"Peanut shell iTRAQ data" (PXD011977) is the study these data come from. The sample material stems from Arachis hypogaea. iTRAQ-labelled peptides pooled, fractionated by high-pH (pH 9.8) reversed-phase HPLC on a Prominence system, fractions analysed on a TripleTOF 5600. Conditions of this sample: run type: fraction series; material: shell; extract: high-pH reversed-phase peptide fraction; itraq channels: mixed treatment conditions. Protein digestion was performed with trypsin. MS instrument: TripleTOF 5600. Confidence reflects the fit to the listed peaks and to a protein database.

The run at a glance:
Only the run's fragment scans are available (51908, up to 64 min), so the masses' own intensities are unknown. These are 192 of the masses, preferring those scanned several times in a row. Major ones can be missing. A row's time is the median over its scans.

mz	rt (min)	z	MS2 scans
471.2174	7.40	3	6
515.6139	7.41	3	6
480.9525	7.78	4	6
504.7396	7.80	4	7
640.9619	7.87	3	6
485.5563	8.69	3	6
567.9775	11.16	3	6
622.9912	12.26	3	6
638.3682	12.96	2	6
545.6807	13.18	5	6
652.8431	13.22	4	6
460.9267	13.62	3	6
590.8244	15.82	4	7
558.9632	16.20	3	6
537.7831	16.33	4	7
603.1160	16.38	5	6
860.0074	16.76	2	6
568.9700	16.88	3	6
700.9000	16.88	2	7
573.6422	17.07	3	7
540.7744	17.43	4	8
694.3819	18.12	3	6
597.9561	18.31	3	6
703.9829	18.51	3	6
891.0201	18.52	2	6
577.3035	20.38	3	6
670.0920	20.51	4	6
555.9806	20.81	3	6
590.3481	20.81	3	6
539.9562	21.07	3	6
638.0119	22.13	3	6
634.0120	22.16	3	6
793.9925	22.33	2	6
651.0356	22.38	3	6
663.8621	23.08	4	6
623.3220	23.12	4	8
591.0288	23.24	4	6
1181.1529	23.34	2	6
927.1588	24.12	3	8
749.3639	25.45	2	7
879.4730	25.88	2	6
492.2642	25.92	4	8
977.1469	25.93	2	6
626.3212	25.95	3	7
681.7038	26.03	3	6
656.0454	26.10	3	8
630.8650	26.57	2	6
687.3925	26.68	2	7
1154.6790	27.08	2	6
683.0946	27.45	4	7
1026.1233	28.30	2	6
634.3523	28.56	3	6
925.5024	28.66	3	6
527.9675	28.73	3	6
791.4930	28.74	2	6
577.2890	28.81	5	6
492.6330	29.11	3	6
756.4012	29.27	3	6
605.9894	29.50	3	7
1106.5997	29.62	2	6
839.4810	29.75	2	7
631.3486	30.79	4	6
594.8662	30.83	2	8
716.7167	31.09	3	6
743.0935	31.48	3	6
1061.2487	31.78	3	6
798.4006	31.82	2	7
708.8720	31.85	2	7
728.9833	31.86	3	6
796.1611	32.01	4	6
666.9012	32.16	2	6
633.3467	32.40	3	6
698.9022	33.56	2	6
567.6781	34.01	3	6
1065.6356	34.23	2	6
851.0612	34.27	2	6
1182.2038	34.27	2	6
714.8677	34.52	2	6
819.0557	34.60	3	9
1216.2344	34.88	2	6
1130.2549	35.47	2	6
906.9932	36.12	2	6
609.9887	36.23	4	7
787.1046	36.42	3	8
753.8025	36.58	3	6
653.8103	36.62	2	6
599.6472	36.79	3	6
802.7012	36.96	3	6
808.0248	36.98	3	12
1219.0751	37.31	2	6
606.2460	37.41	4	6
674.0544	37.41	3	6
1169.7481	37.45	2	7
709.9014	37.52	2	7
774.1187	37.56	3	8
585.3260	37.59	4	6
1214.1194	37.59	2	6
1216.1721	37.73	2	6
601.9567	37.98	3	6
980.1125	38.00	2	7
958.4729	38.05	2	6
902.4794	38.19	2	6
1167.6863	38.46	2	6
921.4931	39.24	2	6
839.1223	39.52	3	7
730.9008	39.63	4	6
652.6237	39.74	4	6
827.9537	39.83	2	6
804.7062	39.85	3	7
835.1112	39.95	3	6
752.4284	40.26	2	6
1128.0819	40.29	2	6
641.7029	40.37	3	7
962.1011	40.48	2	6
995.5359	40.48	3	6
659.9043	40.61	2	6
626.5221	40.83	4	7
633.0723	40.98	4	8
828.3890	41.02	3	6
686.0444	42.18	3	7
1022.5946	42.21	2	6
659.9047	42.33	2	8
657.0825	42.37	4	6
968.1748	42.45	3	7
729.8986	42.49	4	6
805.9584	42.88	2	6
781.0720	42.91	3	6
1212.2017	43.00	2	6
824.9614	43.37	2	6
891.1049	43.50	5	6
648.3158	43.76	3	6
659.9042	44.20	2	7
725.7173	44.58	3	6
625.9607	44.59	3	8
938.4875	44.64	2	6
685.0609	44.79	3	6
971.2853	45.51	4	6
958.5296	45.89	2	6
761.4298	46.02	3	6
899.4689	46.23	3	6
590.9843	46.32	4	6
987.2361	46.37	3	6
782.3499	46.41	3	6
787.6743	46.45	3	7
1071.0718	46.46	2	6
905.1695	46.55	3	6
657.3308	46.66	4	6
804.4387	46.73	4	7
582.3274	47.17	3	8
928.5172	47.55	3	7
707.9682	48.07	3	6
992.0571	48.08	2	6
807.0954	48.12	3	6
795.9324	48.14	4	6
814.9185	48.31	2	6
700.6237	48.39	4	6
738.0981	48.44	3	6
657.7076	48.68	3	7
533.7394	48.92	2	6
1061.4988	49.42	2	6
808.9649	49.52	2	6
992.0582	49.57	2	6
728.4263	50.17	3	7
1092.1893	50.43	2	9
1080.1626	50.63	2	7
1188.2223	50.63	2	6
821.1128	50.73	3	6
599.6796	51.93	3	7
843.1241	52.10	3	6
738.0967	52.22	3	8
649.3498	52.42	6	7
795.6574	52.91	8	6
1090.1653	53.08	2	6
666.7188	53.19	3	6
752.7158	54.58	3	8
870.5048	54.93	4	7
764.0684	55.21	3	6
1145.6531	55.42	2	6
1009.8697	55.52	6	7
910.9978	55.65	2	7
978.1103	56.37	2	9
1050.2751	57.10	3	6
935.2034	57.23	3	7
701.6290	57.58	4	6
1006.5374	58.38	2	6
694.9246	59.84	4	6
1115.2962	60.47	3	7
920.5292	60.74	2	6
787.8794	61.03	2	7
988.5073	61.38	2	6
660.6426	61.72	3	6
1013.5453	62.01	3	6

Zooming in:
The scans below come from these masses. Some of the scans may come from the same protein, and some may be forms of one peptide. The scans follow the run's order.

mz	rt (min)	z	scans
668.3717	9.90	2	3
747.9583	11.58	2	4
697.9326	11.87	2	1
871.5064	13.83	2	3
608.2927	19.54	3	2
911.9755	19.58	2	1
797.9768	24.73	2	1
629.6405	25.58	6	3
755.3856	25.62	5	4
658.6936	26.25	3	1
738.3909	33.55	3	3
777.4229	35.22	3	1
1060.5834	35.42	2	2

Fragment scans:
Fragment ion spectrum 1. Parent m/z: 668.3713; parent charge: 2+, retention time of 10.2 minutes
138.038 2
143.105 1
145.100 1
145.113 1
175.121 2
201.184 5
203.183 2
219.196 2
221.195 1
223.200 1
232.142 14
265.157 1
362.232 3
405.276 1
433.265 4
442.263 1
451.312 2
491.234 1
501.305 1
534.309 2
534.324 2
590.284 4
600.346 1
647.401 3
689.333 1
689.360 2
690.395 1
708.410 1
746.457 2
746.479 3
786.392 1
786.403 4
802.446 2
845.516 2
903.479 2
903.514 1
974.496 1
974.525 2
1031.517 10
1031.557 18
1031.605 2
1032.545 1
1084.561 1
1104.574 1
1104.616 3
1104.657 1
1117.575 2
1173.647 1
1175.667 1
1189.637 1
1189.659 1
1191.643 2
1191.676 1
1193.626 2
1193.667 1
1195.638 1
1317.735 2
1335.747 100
Peak assignments: {"1335.747": "p", "232.142": "y2", "590.284": "y6", "433.265": "b2", "1104.616": "b9", "647.401": "b4", "362.232": "b1", "746.479": "b5", "903.479": "y9", "175.121": "y1", "802.446": "y8", "689.360": "y7", "534.324": "b3", "974.525": "y10", "405.276": "a2"}
Sequence: [iTRAQ8plex]-GATLVVSGDGR
P(correct): 0.99
Protein: phosphoglucomutase (alpha-D-glucose-1,6-bisphosphate-dependent) (Ahy_A05g022320, A0A444Z2W0)

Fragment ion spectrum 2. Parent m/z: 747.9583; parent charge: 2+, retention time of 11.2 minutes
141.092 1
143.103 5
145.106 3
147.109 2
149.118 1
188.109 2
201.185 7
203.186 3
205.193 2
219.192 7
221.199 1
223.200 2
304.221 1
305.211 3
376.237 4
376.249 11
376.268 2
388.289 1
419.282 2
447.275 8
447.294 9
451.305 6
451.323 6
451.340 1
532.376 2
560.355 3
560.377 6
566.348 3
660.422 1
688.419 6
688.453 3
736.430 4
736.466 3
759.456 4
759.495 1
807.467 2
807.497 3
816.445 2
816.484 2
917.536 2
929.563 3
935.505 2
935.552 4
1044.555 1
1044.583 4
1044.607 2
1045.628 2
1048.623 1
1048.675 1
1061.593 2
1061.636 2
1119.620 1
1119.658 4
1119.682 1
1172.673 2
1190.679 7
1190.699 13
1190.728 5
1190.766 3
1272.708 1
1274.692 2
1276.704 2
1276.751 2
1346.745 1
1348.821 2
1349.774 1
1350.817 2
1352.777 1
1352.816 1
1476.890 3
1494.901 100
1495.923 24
Peak assignments: {"376.249": "b1", "447.294": "b2", "560.377": "b3", "451.323": "y1", "688.419": "b4", "1119.658": "y8", "759.456": "b5", "935.552": "y6", "305.211": "tag ion", "807.497": "y5", "929.563": "b7", "566.348": "y2", "816.484": "b6", "1044.607": "b8", "532.376": "a3", "917.536": "y6-H2O", "1048.623": "y7"}
Sequence: [iTRAQ8plex]-AAIQAGIDK[iTRAQ8plex]
P(correct): 0.99
Protein: RuBisCO large subunit-binding protein subunit alpha (Ahy_A03g016918, A0A445E4X3)

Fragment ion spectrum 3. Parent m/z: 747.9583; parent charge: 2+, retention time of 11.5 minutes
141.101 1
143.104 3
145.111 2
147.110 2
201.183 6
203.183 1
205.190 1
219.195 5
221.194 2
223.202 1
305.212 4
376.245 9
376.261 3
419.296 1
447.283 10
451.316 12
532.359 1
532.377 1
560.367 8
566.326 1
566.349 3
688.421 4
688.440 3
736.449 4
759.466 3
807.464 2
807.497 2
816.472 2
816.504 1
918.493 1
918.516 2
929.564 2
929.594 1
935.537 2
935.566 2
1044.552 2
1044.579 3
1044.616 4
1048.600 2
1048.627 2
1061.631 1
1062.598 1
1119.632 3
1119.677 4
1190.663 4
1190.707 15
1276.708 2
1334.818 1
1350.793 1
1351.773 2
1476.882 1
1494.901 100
The same precursor as scan 2 and at about the same time. Shared peaks include scan 2's b7, b8, y1, y2, y5, y6, y7 and y8.
Peak assignments: {"1494.901": "p", "451.316": "y1", "447.283": "b2", "376.245": "b1", "560.367": "b3", "736.449": "y4", "305.212": "tag ion", "1044.616": "b8", "688.421": "b4", "1119.677": "y8", "759.466": "b5", "566.349": "y2", "935.537": "y6", "1048.627": "y7", "929.564": "b7", "918.516": "y6-NH3", "807.497": "y5", "816.504": "b6", "532.377": "a3", "419.296": "a2"}
Sequence: [iTRAQ8plex]-AAIQAGIDK[iTRAQ8plex]
P(correct): 0.99
Protein: RuBisCO large subunit-binding protein subunit alpha (Ahy_A03g016918, A0A445E4X3)

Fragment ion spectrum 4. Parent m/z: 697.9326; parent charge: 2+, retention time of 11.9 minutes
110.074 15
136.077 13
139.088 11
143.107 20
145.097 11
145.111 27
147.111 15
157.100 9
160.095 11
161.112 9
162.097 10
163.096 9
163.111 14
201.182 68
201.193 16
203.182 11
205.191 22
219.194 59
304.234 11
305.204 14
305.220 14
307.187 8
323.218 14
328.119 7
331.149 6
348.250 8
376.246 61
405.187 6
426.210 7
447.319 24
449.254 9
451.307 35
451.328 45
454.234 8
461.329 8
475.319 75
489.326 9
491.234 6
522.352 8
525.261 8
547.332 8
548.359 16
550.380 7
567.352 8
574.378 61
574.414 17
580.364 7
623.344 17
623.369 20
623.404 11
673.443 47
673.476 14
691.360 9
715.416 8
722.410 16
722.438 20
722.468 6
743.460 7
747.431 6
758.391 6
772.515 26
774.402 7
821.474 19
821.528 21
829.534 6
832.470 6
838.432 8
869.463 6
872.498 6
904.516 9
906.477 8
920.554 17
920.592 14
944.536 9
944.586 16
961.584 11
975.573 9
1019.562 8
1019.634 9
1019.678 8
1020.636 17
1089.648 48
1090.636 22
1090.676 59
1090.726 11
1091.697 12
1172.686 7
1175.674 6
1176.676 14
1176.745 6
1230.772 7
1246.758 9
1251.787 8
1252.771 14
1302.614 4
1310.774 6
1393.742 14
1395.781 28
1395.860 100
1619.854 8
Peak assignments: {"475.319": "b2", "574.378": "b3", "376.246": "b1", "673.443": "b4", "451.307": "y1", "772.515": "b5", "447.319": "a2", "623.369": "y3", "722.438": "y4", "920.554": "y6", "944.586": "b7", "1019.634": "y7", "348.250": "a1", "829.534": "b6"}
Sequence: [iTRAQ8plex]-AVVVVGDK[iTRAQ8plex]
P(correct): 0.99
Protein: Small ribosomal subunit protein uS5c (Ahy_B10g101078, A0A444WYM2)

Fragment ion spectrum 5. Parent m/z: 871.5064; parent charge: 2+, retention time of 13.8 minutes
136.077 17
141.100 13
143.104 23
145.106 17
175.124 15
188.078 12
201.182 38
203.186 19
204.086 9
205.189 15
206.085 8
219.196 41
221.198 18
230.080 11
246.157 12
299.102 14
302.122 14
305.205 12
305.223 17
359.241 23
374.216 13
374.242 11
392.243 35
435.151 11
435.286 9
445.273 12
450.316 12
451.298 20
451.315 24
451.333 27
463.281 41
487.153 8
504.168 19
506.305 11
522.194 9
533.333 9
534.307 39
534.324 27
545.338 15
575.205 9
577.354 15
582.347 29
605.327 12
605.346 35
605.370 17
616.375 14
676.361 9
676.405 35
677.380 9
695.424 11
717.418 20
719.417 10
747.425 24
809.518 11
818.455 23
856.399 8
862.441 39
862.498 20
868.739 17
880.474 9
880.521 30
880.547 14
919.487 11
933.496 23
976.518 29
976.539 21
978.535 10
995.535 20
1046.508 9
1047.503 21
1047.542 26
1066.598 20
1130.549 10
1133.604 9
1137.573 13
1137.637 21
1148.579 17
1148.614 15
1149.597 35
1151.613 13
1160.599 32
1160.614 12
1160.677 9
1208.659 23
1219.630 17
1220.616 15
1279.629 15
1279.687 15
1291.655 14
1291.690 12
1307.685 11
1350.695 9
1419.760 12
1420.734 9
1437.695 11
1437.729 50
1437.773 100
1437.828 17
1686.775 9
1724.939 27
Peak assignments: {"463.281": "b2", "862.441": "b7", "676.405": "b5", "392.243": "b1", "605.346": "b4", "880.521": "y5", "582.347": "y2", "534.324": "b3", "1047.542": "b9", "451.315": "y1", "747.425": "b6", "933.496": "b8", "1208.659": "y9", "1137.637": "y8", "995.535": "y6", "1066.598": "y7", "862.498": "p-H2O++", "1279.687": "y10", "1291.655": "b11", "445.273": "b2-H2O", "1160.614": "b10", "978.535": "y6-NH3", "435.286": "a2"}
Sequence: [iTRAQ8plex]-SAAAAADANLMK[iTRAQ8plex]
P(correct): 0.99
Protein: Lysine--tRNA ligase (Ahy_A01g001534, A0A445ENV4)

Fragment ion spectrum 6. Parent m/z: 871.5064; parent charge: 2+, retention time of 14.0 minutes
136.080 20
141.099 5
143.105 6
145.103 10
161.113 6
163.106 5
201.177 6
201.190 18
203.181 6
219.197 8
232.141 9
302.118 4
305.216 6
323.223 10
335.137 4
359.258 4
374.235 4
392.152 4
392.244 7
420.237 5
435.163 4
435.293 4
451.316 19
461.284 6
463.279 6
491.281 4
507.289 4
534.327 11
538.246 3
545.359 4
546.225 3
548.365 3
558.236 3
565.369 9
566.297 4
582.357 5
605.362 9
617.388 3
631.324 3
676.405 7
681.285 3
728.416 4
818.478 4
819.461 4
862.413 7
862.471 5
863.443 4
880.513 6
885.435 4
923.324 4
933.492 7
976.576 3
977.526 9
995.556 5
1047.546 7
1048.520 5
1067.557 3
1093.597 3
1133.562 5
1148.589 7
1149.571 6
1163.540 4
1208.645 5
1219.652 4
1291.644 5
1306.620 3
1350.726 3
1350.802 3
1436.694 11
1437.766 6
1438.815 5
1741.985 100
Same precursor as scan 5 and at about the same time. Recurring here: scan 5's b8, b9, b11, y1, y2, y5, y6 and y9.
Peak assignments: {"451.316": "y1", "534.327": "b3", "605.362": "b4", "977.526": "y6-H2O", "392.244": "b1", "1047.546": "b9", "676.405": "b5", "933.492": "b8", "463.279": "b2", "880.513": "y5", "862.471": "b7", "1291.644": "b11", "995.556": "y6", "1208.645": "y9", "582.357": "y2", "435.293": "a2", "1350.726": "y11"}
Sequence: [iTRAQ8plex]-SAAAAADANLMK[iTRAQ8plex]
P(correct): 0.99
Protein: Lysine--tRNA ligase (Ahy_A01g001534, A0A445ENV4)

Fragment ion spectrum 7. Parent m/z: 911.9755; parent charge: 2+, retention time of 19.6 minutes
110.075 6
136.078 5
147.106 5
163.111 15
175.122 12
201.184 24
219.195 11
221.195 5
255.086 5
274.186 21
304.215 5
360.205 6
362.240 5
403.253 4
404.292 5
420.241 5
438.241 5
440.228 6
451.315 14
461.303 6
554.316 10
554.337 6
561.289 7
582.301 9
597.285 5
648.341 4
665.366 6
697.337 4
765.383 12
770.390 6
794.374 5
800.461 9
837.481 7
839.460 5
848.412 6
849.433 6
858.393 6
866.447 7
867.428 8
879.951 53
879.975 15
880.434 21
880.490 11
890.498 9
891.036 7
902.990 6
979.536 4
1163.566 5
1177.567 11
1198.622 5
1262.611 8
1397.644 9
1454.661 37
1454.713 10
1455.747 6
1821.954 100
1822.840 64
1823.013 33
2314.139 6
Peak assignments: {"879.951": "p-CH4SO++", "274.186": "y2", "175.122": "y1", "765.383": "y7", "554.316": "a3", "1262.611": "b9", "866.447": "y8", "561.289": "y5", "858.393": "b5", "848.412": "y8-H2O", "136.078": "immonium Y", "362.240": "b1"}
Sequence: [iTRAQ8plex]-GGYM[Oxidation]EVTGFSAEVR
P(correct): 0.90
Protein: alanine transaminase (Ahy_A02g009562, A0A445EHH3)

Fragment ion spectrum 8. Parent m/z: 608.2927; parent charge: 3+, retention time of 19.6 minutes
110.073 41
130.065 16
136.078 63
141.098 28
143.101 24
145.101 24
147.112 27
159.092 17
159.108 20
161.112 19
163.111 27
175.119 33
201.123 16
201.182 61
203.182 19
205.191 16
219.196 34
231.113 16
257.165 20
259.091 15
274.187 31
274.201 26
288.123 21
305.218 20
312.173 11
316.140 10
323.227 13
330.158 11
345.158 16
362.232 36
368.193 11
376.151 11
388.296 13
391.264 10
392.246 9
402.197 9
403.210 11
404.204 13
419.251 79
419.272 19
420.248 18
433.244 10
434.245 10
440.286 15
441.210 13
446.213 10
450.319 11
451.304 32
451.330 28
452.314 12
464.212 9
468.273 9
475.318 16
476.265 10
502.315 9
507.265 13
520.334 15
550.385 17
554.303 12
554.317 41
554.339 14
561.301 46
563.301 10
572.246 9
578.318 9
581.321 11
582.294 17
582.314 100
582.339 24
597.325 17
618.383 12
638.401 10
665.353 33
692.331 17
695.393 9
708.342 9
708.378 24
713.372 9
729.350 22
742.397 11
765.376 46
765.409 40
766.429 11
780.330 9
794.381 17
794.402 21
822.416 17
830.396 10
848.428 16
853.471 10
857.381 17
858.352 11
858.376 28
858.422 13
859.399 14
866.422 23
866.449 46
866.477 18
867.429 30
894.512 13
The same neutral mass as scan 7, at another charge and at about the same time. Shared peaks include that scan's b1, y1, y2, y5, y7 and y8.
Peak assignments: {"582.314": "b3", "419.251": "b2", "136.078": "immonium Y", "561.301": "y5", "866.449": "y8", "765.376": "y7", "554.317": "a3", "362.232": "b1", "665.353": "b4-CH4SO", "175.119": "y1", "274.187": "y2", "708.378": "y6", "729.350": "b4", "257.165": "y2-NH3", "848.428": "y8-H2O", "376.151": "internal M[Oxidation]EV", "391.264": "a2"}
Sequence: [iTRAQ8plex]-GGYM[Oxidation]EVTGFSAEVR
P(correct): 0.99
Protein: alanine transaminase (Ahy_A02g009562, A0A445EHH3)

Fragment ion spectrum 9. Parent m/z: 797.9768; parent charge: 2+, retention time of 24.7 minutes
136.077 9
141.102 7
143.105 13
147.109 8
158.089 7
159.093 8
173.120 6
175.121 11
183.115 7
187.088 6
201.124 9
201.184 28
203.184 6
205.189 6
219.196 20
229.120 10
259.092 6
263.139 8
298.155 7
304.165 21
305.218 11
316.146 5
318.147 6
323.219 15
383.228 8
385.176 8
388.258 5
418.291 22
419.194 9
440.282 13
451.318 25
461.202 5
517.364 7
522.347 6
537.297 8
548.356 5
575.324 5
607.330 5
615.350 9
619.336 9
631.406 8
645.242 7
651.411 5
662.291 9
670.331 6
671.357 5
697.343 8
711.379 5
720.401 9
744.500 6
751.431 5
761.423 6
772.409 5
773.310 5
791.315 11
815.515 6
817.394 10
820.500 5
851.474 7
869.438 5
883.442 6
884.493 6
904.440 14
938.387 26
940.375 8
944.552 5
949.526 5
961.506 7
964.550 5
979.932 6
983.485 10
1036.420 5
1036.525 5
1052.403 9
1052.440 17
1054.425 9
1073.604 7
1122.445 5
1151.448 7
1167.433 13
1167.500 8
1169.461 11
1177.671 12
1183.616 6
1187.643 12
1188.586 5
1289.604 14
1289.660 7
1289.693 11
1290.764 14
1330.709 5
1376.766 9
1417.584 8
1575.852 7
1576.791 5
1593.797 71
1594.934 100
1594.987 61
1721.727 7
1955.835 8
Peak assignments: {"451.318": "y1", "418.291": "b1", "1177.671": "y8", "631.406": "b3", "517.364": "b2", "851.474": "y5", "1073.604": "b7", "815.515": "b5", "744.500": "b4", "522.347": "y2", "964.550": "y6", "651.411": "y3"}
Sequence: [iTRAQ8plex]-IVNLAEEAK[iTRAQ8plex]
P(correct): 0.90
Protein: Mitochondrial adenine nucleotide transporter (Ahy_B06g081417, A0A444YKZ2)

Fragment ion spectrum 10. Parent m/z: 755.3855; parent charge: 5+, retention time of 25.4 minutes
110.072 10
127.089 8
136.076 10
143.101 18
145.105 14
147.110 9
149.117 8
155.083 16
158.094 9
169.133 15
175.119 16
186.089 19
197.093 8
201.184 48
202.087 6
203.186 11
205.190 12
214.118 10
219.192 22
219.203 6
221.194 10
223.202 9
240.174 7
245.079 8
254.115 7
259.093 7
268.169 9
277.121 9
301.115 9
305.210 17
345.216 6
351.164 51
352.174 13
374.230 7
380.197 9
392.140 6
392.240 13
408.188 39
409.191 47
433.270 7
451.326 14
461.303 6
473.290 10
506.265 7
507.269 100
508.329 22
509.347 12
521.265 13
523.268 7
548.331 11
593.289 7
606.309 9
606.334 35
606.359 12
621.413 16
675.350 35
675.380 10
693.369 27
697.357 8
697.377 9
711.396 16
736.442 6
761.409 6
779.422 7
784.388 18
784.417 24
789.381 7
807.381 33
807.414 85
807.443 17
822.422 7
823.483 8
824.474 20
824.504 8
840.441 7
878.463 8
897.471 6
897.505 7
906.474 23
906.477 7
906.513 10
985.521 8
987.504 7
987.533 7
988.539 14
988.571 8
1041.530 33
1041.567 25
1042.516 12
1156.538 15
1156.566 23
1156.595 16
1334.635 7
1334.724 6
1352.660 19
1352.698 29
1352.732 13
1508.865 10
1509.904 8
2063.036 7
Peak assignments: {"507.269": "b2", "807.414": "b5", "675.350": "b4-H2O", "606.334": "b3", "1041.530": "y10", "1352.698": "y13", "693.369": "b4", "784.417": "y7", "1156.566": "y11", "305.210": "tag ion", "711.396": "internal YK[iTRAQ8plex]D", "175.119": "y1", "988.539": "b7-NH3", "392.240": "b1", "136.076": "immonium Y", "110.072": "immonium H", "473.290": "y4", "158.094": "y1-NH3", "697.377": "y6", "301.115": "internal NAD", "840.441": "internal EYK[iTRAQ8plex]D", "906.477": "b6", "779.422": "a5", "987.533": "b7-H2O", "897.505": "y8"}
Sequence: [iTRAQ8plex]-SDVSNVVNADEFEYK[iTRAQ8plex]DPVDGSISSHQGIR
P(correct): 0.99
Protein: phosphoglucomutase (alpha-D-glucose-1,6-bisphosphate-dependent) (Ahy_A05g022320, A0A444Z2W0)

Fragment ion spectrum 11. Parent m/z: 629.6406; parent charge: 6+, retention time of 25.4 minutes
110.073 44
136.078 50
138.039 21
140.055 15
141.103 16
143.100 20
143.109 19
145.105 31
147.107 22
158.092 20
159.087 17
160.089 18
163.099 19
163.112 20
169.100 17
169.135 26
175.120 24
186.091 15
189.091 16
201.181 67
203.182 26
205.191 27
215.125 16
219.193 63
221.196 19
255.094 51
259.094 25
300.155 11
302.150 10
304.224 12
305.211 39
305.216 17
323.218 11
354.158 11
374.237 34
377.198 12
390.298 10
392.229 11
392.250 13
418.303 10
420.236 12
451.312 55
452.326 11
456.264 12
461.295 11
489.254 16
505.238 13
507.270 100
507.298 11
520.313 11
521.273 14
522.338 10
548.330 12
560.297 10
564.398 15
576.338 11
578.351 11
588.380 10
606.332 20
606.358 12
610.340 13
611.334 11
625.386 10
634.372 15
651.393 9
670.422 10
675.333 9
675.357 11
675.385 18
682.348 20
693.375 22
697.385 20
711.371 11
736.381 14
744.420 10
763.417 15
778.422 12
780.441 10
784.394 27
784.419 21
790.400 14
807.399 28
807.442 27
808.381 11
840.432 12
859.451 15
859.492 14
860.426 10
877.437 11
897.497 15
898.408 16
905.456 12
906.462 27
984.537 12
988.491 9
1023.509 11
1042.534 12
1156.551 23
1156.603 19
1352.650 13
Same neutral mass as scan 10, at another charge and at about the same time. Recurring here: that scan's b1, b2, b3, b4, y1, y6, y8 and y11.
Peak assignments: {"507.270": "b2", "136.078": "immonium Y", "110.073": "immonium H", "305.211": "tag ion", "784.394": "y7", "175.120": "y1", "1156.551": "y11", "693.375": "b4", "606.332": "b3", "158.092": "y1-NH3", "697.385": "y6", "489.254": "b2-H2O", "897.497": "y8", "521.273": "y10++", "790.400": "b5-NH3", "610.340": "y5", "392.250": "b1", "984.537": "y9", "456.264": "y4-NH3", "675.357": "b4-H2O", "578.351": "a3"}
Sequence: [iTRAQ8plex]-SDVSNVVNADEFEYK[iTRAQ8plex]DPVDGSISSHQGIR
P(correct): 0.90
Protein: phosphoglucomutase (alpha-D-glucose-1,6-bisphosphate-dependent) (Ahy_A05g022320, A0A444Z2W0)

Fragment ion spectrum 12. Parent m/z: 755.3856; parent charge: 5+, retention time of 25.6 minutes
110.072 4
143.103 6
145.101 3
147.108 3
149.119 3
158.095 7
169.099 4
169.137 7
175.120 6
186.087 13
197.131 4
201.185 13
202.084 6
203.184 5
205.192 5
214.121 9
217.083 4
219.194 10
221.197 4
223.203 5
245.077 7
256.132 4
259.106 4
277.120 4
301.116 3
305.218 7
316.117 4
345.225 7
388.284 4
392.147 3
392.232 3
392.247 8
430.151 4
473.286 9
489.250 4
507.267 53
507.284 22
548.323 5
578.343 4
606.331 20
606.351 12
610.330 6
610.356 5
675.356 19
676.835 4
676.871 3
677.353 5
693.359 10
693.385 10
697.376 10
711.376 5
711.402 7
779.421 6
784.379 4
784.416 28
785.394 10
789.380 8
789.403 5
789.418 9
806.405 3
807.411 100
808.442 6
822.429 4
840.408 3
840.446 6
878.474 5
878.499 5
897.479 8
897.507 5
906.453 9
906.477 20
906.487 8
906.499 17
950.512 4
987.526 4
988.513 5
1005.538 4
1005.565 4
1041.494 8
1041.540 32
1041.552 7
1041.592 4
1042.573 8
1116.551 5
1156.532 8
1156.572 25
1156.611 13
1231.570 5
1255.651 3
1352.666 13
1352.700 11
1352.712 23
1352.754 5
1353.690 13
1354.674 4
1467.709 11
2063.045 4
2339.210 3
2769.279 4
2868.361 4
Same precursor as scan 10 and at about the same time. Recurring here: scan 10's b6, y1, y4, y6, y7, y10, y11 and y13.
Peak assignments: {"807.411": "b5", "507.267": "b2", "1041.540": "y10", "784.416": "y7", "1156.572": "y11", "606.331": "b3", "675.356": "b4-H2O", "186.087": "internal NA", "1467.709": "y14", "1352.700": "y13", "697.376": "y6", "693.359": "b4", "473.286": "y4", "214.121": "internal NV", "897.479": "y8", "906.487": "b6", "392.247": "b1", "711.402": "internal YK[iTRAQ8plex]D", "245.077": "internal DE", "158.095": "y1-NH3", "345.225": "y3", "840.446": "internal EYK[iTRAQ8plex]D", "175.120": "y1", "610.330": "y5", "202.084": "internal SN", "779.421": "a5", "988.513": "b7-NH3", "789.403": "b5-H2O", "950.512": "y15++", "316.117": "internal ADE", "2063.045": "y16", "277.120": "internal EF", "217.083": "internal DE-CO", "987.526": "b7-H2O", "1005.565": "b7", "110.072": "immonium H", "197.131": "internal PV", "259.106": "internal EF-H2O", "578.343": "a3", "2339.210": "y18", "301.116": "internal NAD", "1255.651": "y12", "392.147": "internal DEF"}
Sequence: [iTRAQ8plex]-SDVSNVVNADEFEYK[iTRAQ8plex]DPVDGSISSHQGIR
P(correct): 0.99
Protein: phosphoglucomutase (alpha-D-glucose-1,6-bisphosphate-dependent) (Ahy_A05g022320, A0A444Z2W0)

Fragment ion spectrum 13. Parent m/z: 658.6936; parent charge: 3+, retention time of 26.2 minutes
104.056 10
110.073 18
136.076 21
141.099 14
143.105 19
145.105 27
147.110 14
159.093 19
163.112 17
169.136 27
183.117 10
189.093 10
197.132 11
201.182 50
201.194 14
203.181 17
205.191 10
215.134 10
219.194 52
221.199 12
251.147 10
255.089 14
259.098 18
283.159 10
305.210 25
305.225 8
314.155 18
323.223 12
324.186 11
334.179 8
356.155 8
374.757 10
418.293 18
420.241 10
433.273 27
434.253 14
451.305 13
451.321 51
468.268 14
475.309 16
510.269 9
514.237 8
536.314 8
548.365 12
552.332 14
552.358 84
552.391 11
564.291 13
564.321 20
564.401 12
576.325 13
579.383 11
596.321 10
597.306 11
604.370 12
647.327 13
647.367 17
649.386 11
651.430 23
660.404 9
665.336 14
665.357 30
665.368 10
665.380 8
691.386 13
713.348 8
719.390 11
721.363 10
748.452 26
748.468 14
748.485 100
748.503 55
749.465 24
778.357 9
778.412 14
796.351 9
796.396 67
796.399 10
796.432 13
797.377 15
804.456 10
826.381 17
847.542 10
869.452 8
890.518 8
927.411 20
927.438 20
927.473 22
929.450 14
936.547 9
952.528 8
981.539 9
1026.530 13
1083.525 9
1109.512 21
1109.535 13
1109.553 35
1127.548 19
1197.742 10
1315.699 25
Peak assignments: {"748.485": "y4", "552.358": "y2", "451.321": "y1", "1109.553": "b7-H2O", "665.357": "b3", "433.273": "b1", "305.210": "tag ion", "651.430": "y3", "927.438": "b5", "564.321": "b2", "1127.548": "b7", "104.056": "immonium M", "796.399": "b4", "847.542": "y5", "536.314": "a2"}
Sequence: [iTRAQ8plex]-QMTMMVTVPVTK[iTRAQ8plex]
P(correct): 0.99
Protein: Enhancer of mRNA-decapping protein 4 WD40 repeat region domain-containing protein (Ahy_B01g051986, A0A445ANH3)

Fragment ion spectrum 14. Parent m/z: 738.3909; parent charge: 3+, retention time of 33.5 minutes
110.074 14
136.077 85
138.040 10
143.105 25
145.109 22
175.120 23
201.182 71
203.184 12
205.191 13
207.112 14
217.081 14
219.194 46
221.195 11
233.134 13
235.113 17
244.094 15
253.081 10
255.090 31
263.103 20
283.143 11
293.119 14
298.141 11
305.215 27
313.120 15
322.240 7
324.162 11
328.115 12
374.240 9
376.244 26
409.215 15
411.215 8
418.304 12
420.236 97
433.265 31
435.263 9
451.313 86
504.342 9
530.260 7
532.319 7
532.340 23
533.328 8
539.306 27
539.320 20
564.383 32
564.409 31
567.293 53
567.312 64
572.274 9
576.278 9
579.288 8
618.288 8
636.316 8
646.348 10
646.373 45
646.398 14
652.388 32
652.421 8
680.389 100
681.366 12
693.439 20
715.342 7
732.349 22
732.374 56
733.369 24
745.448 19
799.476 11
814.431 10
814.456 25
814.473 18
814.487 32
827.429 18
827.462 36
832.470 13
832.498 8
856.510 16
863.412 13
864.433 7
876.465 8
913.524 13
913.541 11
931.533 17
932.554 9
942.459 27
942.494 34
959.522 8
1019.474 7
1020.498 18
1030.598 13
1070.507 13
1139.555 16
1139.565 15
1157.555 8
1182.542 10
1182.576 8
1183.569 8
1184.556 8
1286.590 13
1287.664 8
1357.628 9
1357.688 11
Peak assignments: {"680.389": "b3", "420.236": "b1", "451.313": "y1", "136.077": "immonium Y", "567.312": "b2", "732.374": "p-H2O+++", "827.462": "b4", "942.494": "b5", "652.388": "a3", "564.409": "y2", "539.306": "a2", "305.215": "tag ion", "693.439": "y3", "856.510": "y4", "1139.565": "b7-H2O", "1157.555": "b7"}
Sequence: [iTRAQ8plex]-DFIFDQSEAYEIK[iTRAQ8plex]
P(correct): 0.99
Protein: Mesoderm development candidate 2 (Ahy_B04g071848, A0A444ZLT5)

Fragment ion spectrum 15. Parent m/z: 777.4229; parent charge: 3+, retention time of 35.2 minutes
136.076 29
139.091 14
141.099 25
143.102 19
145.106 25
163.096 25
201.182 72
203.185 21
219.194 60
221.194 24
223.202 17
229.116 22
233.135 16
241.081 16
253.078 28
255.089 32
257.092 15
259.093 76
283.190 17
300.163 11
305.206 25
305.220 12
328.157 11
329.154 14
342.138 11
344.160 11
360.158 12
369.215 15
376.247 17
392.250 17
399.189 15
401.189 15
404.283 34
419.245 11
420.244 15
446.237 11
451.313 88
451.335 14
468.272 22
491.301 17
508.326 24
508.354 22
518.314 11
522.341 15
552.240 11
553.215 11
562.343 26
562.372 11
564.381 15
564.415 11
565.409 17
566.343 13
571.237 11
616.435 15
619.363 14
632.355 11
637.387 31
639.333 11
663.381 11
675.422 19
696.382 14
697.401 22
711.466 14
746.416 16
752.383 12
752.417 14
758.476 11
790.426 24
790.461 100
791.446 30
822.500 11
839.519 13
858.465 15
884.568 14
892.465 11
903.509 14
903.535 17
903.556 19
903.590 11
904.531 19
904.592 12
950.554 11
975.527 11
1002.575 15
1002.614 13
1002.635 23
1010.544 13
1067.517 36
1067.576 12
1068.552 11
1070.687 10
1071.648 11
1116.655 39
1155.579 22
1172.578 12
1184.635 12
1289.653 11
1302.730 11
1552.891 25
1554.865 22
Peak assignments: {"790.461": "b5", "451.313": "y1", "1116.655": "b8", "1067.517": "y7", "637.387": "y3", "562.343": "b3", "675.422": "b4", "903.556": "b6", "392.250": "b1", "619.363": "y3-H2O", "752.417": "y4", "1002.614": "b7", "1302.730": "b10-H2O"}
Sequence: [iTRAQ8plex]-SVALDIVNFGEEDEGK[iTRAQ8plex]
P(correct): 0.99
Protein: 26S proteasome non-ATPase regulatory subunit 4 homolog (Ahy_A01g003961, A0A445EUE2)

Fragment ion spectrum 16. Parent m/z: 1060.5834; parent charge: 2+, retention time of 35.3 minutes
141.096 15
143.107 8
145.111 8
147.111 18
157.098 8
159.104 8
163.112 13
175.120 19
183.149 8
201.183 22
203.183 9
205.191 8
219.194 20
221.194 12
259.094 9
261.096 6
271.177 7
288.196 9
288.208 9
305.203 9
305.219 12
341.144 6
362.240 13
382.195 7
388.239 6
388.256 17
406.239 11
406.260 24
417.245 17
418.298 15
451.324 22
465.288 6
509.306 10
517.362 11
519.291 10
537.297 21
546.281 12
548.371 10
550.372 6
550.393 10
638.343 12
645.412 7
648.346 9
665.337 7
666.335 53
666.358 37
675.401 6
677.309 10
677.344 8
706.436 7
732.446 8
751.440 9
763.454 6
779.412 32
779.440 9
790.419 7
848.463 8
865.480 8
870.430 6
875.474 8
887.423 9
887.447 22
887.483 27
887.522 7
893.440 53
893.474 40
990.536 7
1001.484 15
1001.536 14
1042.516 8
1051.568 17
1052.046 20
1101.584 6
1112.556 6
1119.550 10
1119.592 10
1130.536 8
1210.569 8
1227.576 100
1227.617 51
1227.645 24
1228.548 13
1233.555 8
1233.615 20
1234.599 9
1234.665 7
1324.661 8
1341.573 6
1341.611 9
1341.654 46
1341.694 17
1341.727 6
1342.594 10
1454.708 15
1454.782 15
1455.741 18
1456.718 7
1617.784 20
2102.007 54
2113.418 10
Peak assignments: {"451.324": "y1", "1455.741": "b10", "1051.568": "p-H2O++", "418.298": "b1", "517.362": "b2", "550.393": "y2", "779.440": "y4-NH3", "732.446": "b4", "645.412": "b3"}
Sequence: [iTRAQ8plex]-LVQSPNSFFMDVK[iTRAQ8plex]
P(correct): 0.90
Protein: 40S ribosomal protein S27 (Ahy_A08g039444, A0A445BWT3)

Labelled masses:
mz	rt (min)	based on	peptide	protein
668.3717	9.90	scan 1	[iTRAQ8plex]-GATLVVSGDGR	phosphoglucomutase (alpha-D-glucose-1,6-bisphosphate-dependent) (A0A444Z2W0)
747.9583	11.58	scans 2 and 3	[iTRAQ8plex]-AAIQAGIDK[iTRAQ8plex]	RuBisCO large subunit-binding protein subunit alpha (A0A445E4X3)
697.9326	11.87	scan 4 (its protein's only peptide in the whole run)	[iTRAQ8plex]-AVVVVGDK[iTRAQ8plex]	Small ribosomal subunit protein uS5c (A0A444WYM2) (rests on one peptide)
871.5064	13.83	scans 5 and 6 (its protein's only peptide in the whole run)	[iTRAQ8plex]-SAAAAADANLMK[iTRAQ8plex]	Lysine--tRNA ligase (A0A445ENV4) (rests on one peptide)
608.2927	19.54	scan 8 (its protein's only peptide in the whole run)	[iTRAQ8plex]-GGYM[Oxidation]EVTGFSAEVR	alanine transaminase (A0A445EHH3) (rests on one peptide)
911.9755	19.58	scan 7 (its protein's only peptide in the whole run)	[iTRAQ8plex]-GGYM[Oxidation]EVTGFSAEVR	alanine transaminase (A0A445EHH3) (rests on one peptide)
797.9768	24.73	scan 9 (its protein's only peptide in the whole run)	[iTRAQ8plex]-IVNLAEEAK[iTRAQ8plex]	Mitochondrial adenine nucleotide transporter (A0A444YKZ2) (rests on one peptide)
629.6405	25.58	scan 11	[iTRAQ8plex]-SDVSNVVNADEFEYK[iTRAQ8plex]DPVDGSISSHQGIR	phosphoglucomutase (alpha-D-glucose-1,6-bisphosphate-dependent) (A0A444Z2W0)
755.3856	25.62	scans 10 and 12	[iTRAQ8plex]-SDVSNVVNADEFEYK[iTRAQ8plex]DPVDGSISSHQGIR	phosphoglucomutase (alpha-D-glucose-1,6-bisphosphate-dependent) (A0A444Z2W0)
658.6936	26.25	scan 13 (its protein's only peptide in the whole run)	[iTRAQ8plex]-QMTMMVTVPVTK[iTRAQ8plex]	Enhancer of mRNA-decapping protein 4 WD40 repeat region domain-containing protein (A0A445ANH3) (rests on one peptide)
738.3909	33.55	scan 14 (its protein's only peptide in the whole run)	[iTRAQ8plex]-DFIFDQSEAYEIK[iTRAQ8plex]	Mesoderm development candidate 2 (A0A444ZLT5) (rests on one peptide)
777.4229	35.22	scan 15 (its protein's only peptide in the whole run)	[iTRAQ8plex]-SVALDIVNFGEEDEGK[iTRAQ8plex]	26S proteasome non-ATPase regulatory subunit 4 homolog (A0A445EUE2) (rests on one peptide)
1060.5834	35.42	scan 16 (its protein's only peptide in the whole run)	[iTRAQ8plex]-LVQSPNSFFMDVK[iTRAQ8plex]	40S ribosomal protein S27 (A0A445BWT3) (rests on one peptide)

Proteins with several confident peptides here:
- Scans 1, 10, 11 and 12: 2 peptides of phosphoglucomutase (alpha-D-glucose-1,6-bisphosphate-dependent) (Ahy_A05g022320, A0A444Z2W0). These scans cover residues 55-65 and 483-511 of its 582 residues.